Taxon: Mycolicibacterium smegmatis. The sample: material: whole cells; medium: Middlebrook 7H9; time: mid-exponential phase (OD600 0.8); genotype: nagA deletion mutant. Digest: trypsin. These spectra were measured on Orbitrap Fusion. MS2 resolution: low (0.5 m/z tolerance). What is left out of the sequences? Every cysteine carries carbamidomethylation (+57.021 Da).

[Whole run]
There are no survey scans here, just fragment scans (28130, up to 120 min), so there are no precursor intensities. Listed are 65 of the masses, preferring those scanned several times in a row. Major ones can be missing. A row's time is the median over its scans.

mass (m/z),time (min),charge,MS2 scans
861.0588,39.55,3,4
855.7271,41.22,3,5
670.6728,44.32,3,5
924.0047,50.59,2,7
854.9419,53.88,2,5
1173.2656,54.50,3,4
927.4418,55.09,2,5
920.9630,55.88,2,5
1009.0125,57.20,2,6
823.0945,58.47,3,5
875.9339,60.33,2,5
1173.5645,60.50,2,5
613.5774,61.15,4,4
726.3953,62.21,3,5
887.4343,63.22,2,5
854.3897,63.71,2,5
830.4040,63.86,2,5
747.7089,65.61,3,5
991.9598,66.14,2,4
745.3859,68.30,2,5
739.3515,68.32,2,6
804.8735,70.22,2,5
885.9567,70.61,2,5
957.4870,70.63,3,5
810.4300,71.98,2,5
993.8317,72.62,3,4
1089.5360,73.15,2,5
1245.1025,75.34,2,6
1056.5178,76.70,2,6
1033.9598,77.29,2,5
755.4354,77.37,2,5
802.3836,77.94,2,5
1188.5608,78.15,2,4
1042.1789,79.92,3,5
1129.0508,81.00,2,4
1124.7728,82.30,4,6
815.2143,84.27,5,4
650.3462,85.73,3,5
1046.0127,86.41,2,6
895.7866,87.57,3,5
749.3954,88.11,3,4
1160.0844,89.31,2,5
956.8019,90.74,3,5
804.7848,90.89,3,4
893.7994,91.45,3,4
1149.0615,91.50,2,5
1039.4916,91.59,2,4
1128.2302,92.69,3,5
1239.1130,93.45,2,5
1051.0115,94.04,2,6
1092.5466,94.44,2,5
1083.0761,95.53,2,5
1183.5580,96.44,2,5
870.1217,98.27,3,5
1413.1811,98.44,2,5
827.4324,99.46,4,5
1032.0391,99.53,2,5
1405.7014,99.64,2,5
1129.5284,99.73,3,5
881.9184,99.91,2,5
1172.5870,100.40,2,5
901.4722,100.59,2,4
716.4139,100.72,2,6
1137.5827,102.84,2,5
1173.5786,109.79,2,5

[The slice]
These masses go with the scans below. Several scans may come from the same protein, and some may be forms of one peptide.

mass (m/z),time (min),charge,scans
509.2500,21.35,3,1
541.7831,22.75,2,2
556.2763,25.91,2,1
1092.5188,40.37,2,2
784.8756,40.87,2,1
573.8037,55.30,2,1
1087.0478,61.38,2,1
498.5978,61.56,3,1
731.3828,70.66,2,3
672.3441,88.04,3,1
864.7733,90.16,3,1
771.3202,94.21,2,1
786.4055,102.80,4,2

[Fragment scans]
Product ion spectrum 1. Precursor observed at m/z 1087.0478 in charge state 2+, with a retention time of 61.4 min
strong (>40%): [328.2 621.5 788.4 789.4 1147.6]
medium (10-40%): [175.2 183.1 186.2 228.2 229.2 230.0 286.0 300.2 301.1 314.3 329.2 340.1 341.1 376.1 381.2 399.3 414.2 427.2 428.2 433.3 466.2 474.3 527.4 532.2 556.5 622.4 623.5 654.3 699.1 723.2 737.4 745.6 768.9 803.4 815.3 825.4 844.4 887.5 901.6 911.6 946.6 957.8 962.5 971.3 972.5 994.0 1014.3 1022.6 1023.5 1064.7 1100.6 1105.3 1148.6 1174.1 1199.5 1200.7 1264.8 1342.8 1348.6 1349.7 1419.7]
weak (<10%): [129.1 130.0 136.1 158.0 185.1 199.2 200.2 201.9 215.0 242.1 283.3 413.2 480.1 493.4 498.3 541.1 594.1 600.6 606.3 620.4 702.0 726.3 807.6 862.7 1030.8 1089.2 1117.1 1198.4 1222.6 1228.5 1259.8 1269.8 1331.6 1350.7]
Ions assigned: 175.2 is y1, 620.4 is y6, 788.4 is y8, 887.5 is y9, 1147.6 is y11, 1348.6 is y14, 1419.7 is y15, 328.2 is b3, 427.2 is b4, 825.4 is b8, 228.2 is y2-H2O, 1331.6 is y14-NH3, 737.4 is b7-NH3, 300.2 is a3, 498.3 is a5, 726.3 is a7, 911.6 is a10, 136.1 is imm. Y, 428.2 is b4+i, 789.4 is y8+i, 1148.6 is y11+i, 1349.7 is y14+i
Peptide matches:
1. IDVVVNNAGGSPYVPASEASAR | almost certain, 99%
From: Short-chain dehydrogenase/reductase SDR (MSMEI_5839, I7G9K9)

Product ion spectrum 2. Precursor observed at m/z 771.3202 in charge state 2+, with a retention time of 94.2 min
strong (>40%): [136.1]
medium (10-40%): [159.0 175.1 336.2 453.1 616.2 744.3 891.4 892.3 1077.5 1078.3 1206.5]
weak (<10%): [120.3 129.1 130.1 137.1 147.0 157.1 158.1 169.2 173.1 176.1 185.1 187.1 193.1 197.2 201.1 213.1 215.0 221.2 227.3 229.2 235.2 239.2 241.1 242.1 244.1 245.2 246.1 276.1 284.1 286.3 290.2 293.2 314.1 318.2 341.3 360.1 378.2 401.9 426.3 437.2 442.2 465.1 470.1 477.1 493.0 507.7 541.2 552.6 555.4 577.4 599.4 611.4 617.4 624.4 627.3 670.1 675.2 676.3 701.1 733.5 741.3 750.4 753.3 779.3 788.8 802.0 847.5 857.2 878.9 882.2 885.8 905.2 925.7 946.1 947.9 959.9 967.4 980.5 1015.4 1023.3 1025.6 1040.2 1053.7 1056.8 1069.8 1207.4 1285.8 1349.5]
Ions assigned: 175.1 is y1, 290.2 is y2, 453.1 is y3, 616.2 is y4, 744.3 is y5, 891.4 is y6, 1077.5 is y7, 1206.5 is y8, 173.1 is b2, 336.2 is b3, 465.1 is b4, 157.1 is y1-H2O, 318.2 is b3-H2O, 1349.5 is b10-H2O, 136.1 is imm. Y, 159.0 is imm. W, 617.4 is y4+i, 892.3 is y6+i, 1078.3 is y7+i, 1207.4 is y8+i
Peptide matches:
1. DGYEWFQYYDR | almost certain, 99%
From: DNA gyrase subunit B (gyrB, A0QNE0)

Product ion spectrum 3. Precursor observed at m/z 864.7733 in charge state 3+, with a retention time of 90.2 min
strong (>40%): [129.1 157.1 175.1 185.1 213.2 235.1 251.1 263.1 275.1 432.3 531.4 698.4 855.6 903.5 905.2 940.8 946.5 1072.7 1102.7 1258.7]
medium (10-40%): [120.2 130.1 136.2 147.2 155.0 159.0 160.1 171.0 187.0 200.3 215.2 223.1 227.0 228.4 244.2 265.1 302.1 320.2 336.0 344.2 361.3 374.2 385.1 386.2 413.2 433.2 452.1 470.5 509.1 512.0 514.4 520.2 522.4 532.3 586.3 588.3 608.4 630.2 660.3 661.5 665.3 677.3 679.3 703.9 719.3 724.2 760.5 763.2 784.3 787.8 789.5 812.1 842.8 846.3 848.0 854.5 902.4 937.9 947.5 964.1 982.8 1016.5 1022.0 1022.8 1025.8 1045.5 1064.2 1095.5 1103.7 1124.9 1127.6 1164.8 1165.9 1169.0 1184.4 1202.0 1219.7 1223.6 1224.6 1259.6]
Ions assigned: 175.1 is y1, 661.5 is y6, 760.5 is y7, 946.5 is y9, 1045.5 is y10, 1102.7 is y11, 1258.7 is y13, 630.2 is y13²⁺, 698.4 is y14²⁺, 812.1 is y17²⁺, 855.6 is y18²⁺, 905.2 is y19²⁺, 940.8 is y20²⁺, 1022.0 is y21²⁺, 1072.7 is y22²⁺, 1165.9 is y24²⁺, 263.1 is b2, 320.2 is b3, 784.3 is b7, 157.1 is y1-H2O, 235.1 is a2, 120.2 is imm. F, 136.2 is imm. Y, 947.5 is y9+i, 1103.7 is y11+i, 1259.6 is y13+i
Peptide matches:
1. FDGETYAVSGGLHGVGVSVVNALSTR | almost certain, 99%
From: DNA gyrase subunit B (gyrB, A0QNE0)

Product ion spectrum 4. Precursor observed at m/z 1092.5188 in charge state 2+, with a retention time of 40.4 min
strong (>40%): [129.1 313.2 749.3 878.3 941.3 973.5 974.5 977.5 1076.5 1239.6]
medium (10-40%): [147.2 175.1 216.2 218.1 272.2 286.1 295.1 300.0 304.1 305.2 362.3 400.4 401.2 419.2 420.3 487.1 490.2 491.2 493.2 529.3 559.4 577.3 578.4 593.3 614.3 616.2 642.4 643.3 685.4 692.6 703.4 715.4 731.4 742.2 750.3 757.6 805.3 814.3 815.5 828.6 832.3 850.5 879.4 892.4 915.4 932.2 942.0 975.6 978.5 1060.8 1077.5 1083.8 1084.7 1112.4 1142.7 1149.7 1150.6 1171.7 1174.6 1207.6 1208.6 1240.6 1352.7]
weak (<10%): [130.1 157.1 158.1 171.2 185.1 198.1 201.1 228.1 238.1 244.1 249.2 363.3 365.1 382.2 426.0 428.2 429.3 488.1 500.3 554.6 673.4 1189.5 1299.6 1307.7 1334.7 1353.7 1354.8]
Ions assigned: 147.2 is y1, 218.1 is y2, 305.2 is y3, 362.3 is y4, 419.2 is y5, 490.2 is y6, 577.3 is y7, 749.3 is y9, 878.3 is y10, 977.5 is y11, 1076.5 is y12, 1239.6 is y13, 1352.7 is y14, 941.3 is y19²⁺, 304.1 is b3, 401.2 is b4, 616.2 is b6, 703.4 is b7, 832.3 is b8, 1207.6 is b11, 129.1 is y1-H2O, 201.1 is y2-NH3, 731.4 is y9-H2O, 1334.7 is y14-H2O, 171.2 is b2-H2O, 286.1 is b3-H2O, 685.4 is b7-H2O, 814.3 is b8-H2O, 1189.5 is b11-H2O, 420.3 is y5+i, 578.4 is y7+i, 750.3 is y9+i, 879.4 is y10+i, 978.5 is y11+i, 1077.5 is y12+i, 1240.6 is y13+i, 1353.7 is y14+i
Peptide matches:
1. STDPSKSELYVVEGDSAGGSAK | almost certain, 99%
From: DNA gyrase subunit B (gyrB, A0QNE0)

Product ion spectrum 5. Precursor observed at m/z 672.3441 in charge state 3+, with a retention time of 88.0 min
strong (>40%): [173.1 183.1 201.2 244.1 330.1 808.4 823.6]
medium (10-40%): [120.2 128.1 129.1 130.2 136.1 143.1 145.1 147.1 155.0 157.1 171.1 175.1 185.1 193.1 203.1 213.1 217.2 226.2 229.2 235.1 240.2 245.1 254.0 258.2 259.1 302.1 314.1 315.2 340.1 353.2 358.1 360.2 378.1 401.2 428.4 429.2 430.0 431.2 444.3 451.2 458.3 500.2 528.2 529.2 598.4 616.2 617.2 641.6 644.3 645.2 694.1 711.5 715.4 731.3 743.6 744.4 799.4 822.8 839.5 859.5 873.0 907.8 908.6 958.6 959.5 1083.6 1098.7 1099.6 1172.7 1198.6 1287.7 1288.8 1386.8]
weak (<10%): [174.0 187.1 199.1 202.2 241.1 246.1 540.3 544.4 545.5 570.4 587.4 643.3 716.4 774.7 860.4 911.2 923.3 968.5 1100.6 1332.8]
Ions assigned: 147.1 is y1, 244.1 is y2, 315.2 is y3, 444.3 is y4, 258.2 is y5²⁺, 616.2 is y6, 731.3 is y7, 859.5 is y8, 1172.7 is y11, 1287.7 is y12, 1386.8 is y13, 694.1 is y13²⁺, 743.6 is y14²⁺, 808.4 is y15²⁺, 201.2 is b2, 401.2 is b4, 643.3 is b12²⁺, 226.2 is y2-H2O, 598.4 is y6-H2O, 183.1 is b2-H2O, 173.1 is a2, 529.2 is b10²⁺ or y10²⁺, 860.4 is y8+i, 1288.8 is y12+i
Peptide matches:
1. VTAEEVVDDVVKDTAEAPK | almost certain, 99%
From: DNA gyrase subunit B (gyrB, A0QNE0)

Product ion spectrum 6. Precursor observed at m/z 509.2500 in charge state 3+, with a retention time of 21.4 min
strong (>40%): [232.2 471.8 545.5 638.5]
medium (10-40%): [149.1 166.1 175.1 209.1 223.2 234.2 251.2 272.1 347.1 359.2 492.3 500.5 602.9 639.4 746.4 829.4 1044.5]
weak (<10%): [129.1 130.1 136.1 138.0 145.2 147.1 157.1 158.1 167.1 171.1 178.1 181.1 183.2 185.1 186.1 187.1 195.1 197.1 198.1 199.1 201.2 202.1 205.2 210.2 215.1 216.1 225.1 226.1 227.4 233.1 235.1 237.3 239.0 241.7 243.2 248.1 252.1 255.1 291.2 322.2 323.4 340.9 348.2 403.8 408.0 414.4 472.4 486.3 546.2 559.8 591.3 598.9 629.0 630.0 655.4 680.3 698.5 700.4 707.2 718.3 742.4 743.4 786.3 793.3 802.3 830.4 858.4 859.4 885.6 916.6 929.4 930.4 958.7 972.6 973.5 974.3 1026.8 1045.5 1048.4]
Ions assigned: 175.1 is y1, 232.2 is y2, 347.1 is y3, 359.2 is y6²⁺, 545.5 is y10²⁺, 602.9 is y11²⁺, 638.5 is y12²⁺, 471.8 is y13³⁺, 251.2 is b2, 322.2 is b3, 680.3 is b7, 829.4 is y7-NH3, 223.2 is a2, 830.4 is y7-NH3+i
Peptide matches:
1. IHADGSVEVRDDGR | almost certain, 99%
From: DNA gyrase subunit B (gyrB, A0QNE0)

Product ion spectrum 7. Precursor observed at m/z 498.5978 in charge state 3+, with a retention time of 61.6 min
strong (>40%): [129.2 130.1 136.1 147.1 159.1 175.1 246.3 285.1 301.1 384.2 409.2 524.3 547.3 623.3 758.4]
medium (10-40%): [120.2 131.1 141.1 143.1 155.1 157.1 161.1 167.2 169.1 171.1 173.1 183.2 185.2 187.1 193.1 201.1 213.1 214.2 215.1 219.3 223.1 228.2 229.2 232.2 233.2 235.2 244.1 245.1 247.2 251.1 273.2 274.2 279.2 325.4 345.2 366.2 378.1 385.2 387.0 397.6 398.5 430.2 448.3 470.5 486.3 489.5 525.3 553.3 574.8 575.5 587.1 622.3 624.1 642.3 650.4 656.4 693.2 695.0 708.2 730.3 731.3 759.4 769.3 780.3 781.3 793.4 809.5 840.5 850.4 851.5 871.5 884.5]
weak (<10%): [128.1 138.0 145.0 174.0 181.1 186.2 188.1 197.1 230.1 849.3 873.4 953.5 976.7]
Ions assigned: 147.1 is y1, 246.3 is y2, 409.2 is y3, 524.3 is y4, 623.3 is y5, 793.4 is y7, 850.4 is y8, 384.2 is b3, 547.3 is b4, 274.2 is b4²⁺, 758.4 is b7, 871.5 is b8, 228.2 is y2-H2O, 366.2 is b3-H2O, 229.2 is b2-H2O or y2-NH3, 120.2 is imm. F, 136.1 is imm. Y, 385.2 is b3+i, 525.3 is y4+i, 759.4 is b7+i
Peptide matches:
1. VFHYPGGLVDYVK | almost certain, 99%
From: DNA gyrase subunit B (gyrB, A0QNE0)

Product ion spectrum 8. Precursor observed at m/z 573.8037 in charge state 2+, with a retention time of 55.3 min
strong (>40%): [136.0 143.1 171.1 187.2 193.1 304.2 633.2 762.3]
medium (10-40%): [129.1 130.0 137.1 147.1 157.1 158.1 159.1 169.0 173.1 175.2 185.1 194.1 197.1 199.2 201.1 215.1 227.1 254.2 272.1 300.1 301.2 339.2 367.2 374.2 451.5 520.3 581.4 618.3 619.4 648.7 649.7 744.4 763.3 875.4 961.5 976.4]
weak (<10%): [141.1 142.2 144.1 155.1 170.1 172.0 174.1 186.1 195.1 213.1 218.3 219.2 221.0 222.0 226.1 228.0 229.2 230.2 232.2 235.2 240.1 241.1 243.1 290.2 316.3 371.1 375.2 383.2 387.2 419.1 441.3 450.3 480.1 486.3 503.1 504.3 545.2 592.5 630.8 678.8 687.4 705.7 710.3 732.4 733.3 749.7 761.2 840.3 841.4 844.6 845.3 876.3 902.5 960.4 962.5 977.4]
Ions assigned: 175.2 is y1, 304.2 is y2, 419.1 is y3, 520.3 is y4, 633.2 is y5, 762.3 is y6, 875.4 is y7, 976.4 is y8, 171.1 is b2, 272.1 is b3, 157.1 is y1-H2O, 503.1 is y4-NH3, 744.4 is y6-H2O, 254.2 is b3-H2O, 367.2 is b4-H2O, 143.1 is a2, 486.3 is a5, 763.3 is y6+i, 876.3 is y7+i, 977.4 is y8+i
Peptide matches:
1. GLTIELTDER | almost certain, 99%
From: DNA gyrase subunit B (gyrB, A0QNE0)

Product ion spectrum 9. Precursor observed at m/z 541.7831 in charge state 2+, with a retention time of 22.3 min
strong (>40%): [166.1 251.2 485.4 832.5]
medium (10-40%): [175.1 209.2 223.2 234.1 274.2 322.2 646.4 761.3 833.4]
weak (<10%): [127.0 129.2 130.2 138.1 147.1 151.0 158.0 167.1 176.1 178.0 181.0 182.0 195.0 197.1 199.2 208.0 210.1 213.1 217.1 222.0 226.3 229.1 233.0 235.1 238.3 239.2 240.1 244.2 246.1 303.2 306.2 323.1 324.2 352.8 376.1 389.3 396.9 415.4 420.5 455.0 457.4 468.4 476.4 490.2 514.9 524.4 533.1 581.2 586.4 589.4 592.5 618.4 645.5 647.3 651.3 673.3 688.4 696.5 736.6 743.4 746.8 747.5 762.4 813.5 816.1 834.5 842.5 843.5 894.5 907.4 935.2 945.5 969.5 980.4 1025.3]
Against scan 6, this peptide measures about 443.18 Da lighter. Shared peaks include that scan's b2, b3 and y1.
Ions assigned: 175.1 is y1, 274.2 is y2, 589.4 is y5, 646.4 is y6, 761.3 is y7, 832.5 is y8, 969.5 is y9, 485.4 is y9²⁺, 251.2 is b2, 322.2 is b3, 743.4 is y7-H2O, 223.2 is a2, 647.3 is y6+i, 762.4 is y7+i, 833.4 is y8+i
Peptide matches:
1. IHADGSVEVR | almost certain, 99%
From: DNA gyrase subunit B (gyrB, A0QNE0)

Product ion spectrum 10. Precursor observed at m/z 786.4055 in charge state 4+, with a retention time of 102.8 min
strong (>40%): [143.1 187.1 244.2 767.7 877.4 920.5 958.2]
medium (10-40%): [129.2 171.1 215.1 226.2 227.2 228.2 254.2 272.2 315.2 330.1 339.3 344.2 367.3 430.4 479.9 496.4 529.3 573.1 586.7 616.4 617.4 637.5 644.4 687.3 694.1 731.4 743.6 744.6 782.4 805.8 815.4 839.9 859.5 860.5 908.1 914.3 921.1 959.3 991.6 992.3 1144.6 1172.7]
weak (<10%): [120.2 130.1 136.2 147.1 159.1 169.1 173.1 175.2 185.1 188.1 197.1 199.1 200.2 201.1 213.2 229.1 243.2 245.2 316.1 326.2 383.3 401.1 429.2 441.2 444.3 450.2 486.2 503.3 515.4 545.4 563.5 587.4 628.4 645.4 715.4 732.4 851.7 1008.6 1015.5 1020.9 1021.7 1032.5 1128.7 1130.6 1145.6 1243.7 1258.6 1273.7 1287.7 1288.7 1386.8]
Relative to scan 5, this peptide measures about 1127.58 Da heavier. Shared peaks include scan 5's y6, y7, y8, y11, y12, y13, y13²⁺ and y14²⁺.
Ions assigned: 147.1 is y1, 244.2 is y2, 315.2 is y3, 444.3 is y4, 515.4 is y5, 616.4 is y6, 731.4 is y7, 859.5 is y8, 430.4 is y8²⁺, 479.9 is y9²⁺, 529.3 is y10²⁺, 1172.7 is y11, 1287.7 is y12, 644.4 is y12²⁺, 1386.8 is y13, 694.1 is y13²⁺, 743.6 is y14²⁺, 908.1 is y17²⁺, 767.7 is y21³⁺, 805.8 is y22³⁺, 1258.6 is y23²⁺, 839.9 is y23³⁺, 877.4 is y24³⁺, 920.5 is y25³⁺, 991.6 is y27³⁺, 171.1 is b2, 272.2 is b3, 1128.7 is b10, 226.2 is y2-H2O, 254.2 is b3-H2O, 367.3 is b4-H2O, 143.1 is a2, 496.4 is b5-H2O or y14³⁺, 958.2 is y18²⁺ or y26³⁺, 617.4 is y6+i, 732.4 is y7+i, 860.5 is y8+i, 1288.7 is y12+i
Peptide matches:
1. GLTIELTDERVTAEEVVDDVVKDTAEAPK | almost certain, 99%
From: DNA gyrase subunit B (gyrB, A0QNE0)

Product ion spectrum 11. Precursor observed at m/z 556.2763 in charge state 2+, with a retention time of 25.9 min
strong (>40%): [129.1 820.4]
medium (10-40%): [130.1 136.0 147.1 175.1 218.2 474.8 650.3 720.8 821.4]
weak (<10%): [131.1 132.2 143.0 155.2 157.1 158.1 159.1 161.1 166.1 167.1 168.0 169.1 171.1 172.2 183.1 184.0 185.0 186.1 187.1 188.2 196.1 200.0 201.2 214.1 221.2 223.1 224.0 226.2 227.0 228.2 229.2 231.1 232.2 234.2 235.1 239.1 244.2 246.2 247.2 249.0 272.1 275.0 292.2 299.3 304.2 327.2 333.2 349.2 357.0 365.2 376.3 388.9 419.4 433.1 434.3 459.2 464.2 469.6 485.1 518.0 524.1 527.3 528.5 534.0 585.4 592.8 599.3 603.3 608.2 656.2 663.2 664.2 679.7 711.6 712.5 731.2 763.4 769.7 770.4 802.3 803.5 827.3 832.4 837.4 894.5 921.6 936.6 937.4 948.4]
Ions assigned: 147.1 is y1, 218.2 is y2, 333.2 is y3, 464.2 is y4, 650.3 is y6, 763.4 is y7, 820.4 is y8, 474.8 is y9²⁺, 292.2 is b2, 349.2 is b3, 129.1 is y1-H2O, 201.2 is y2-NH3, 821.4 is y8+i
Peptide matches:
1. YKGLGEMDAK | almost certain, 99%
From: DNA gyrase subunit B (gyrB, A0QNE0)

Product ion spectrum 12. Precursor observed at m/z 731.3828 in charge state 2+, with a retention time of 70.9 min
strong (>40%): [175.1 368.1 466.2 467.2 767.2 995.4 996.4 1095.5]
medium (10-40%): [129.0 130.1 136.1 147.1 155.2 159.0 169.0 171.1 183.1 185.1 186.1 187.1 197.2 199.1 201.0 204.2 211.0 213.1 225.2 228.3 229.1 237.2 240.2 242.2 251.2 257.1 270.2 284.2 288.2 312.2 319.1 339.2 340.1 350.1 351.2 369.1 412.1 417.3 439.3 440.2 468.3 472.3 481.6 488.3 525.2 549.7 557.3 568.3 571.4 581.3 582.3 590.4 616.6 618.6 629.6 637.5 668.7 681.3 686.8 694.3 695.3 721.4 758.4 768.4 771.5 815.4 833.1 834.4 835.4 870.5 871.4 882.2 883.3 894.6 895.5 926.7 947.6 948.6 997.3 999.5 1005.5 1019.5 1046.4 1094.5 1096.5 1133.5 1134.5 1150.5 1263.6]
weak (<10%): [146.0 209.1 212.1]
Ions assigned: 147.1 is y1, 204.2 is y2, 319.1 is y3, 466.2 is y4, 581.3 is y5, 694.3 is y6, 894.6 is y8, 1150.5 is y10, 1263.6 is y11, 199.1 is b2, 312.2 is b3, 440.2 is b4, 568.3 is b5, 996.4 is b9, 129.0 is y1-H2O, 187.1 is y2-NH3, 1005.5 is y9-NH3, 1133.5 is y10-NH3, 171.1 is a2, 284.2 is a3, 895.5 is y8+i, 997.3 is b9+i, 1134.5 is y10-NH3+i
Peptide matches:
1. TPIQQSIIDFDGK | almost certain, 99%
From: DNA gyrase subunit B (gyrB, A0QNE0)

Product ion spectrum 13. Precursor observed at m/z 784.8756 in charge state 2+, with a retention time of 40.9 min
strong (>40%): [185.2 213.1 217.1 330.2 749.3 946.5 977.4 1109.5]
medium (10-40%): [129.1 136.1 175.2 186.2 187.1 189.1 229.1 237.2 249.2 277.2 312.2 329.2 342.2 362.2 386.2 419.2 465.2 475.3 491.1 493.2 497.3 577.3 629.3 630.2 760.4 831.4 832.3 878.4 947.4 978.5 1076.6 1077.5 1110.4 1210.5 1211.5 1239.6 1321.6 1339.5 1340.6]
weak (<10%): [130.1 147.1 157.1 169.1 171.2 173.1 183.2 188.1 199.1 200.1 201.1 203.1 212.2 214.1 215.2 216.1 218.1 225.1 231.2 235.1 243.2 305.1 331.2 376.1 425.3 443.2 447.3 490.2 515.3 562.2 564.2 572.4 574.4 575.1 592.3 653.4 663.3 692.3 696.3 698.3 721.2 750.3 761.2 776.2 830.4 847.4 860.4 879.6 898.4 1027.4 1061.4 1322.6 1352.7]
Compared with scan 4, this peptide measures about 615.29 Da lighter. Shared peaks include that scan's y6, y7, y9, y10, y11, y12, y13 and y14. Shifted by that mass: scan 4's b8 to 217.1 (b2 here), b11 to 592.3 (b5 here).
Ions assigned: 147.1 is y1, 305.1 is y3, 362.2 is y4, 419.2 is y5, 490.2 is y6, 577.3 is y7, 692.3 is y8, 749.3 is y9, 878.4 is y10, 977.4 is y11, 1076.6 is y12, 1239.6 is y13, 1352.7 is y14, 217.1 is b2, 330.2 is b3, 493.2 is b4, 592.3 is b5, 129.1 is y1-H2O, 201.1 is y2-NH3, 199.1 is b2-H2O, 312.2 is b3-H2O, 475.3 is b4-H2O, 574.4 is b5-H2O, 1061.4 is b10-H2O, 189.1 is a2, 465.2 is a4, 564.2 is a5, 663.3 is a6, 860.4 is y10-H2O or b8-NH3, 136.1 is imm. Y, 750.3 is y9+i, 879.6 is y10+i, 978.5 is y11+i, 1077.5 is y12+i
Peptide matches:
1. SELYVVEGDSAGGSAK | almost certain, 99%
From: DNA gyrase subunit B (gyrB, A0QNE0)

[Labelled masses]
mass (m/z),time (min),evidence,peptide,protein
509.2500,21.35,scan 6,IHADGSVEVRDDGR,gyrB
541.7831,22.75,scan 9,IHADGSVEVR,gyrB
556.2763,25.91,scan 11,YKGLGEMDAK,gyrB
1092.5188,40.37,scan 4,STDPSKSELYVVEGDSAGGSAK,gyrB
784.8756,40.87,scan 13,SELYVVEGDSAGGSAK,gyrB
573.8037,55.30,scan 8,GLTIELTDER,gyrB
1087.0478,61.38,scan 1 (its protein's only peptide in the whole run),IDVVVNNAGGSPYVPASEASAR,Short-chain dehydrogenase/reductase SDR (I7G9K9) (rests on one peptide)
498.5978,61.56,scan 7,VFHYPGGLVDYVK,gyrB
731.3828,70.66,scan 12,TPIQQSIIDFDGK,gyrB
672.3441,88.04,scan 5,VTAEEVVDDVVKDTAEAPK,gyrB
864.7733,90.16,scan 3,FDGETYAVSGGLHGVGVSVVNALSTR,gyrB
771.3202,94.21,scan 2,DGYEWFQYYDR,gyrB
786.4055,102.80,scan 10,GLTIELTDERVTAEEVVDDVVKDTAEAPK,gyrB

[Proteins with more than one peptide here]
- Scans 2, 3, 4, 5, 6, 7, 8, 9, 10, 11, 12 and 13: 12 peptides of DNA gyrase subunit B (gyrB, A0QNE0). These scans cover residues 69-82, 109-134, 142-152, 203-231, 250-262, 269-281, 447-468 and 610-619 of its 675 residues.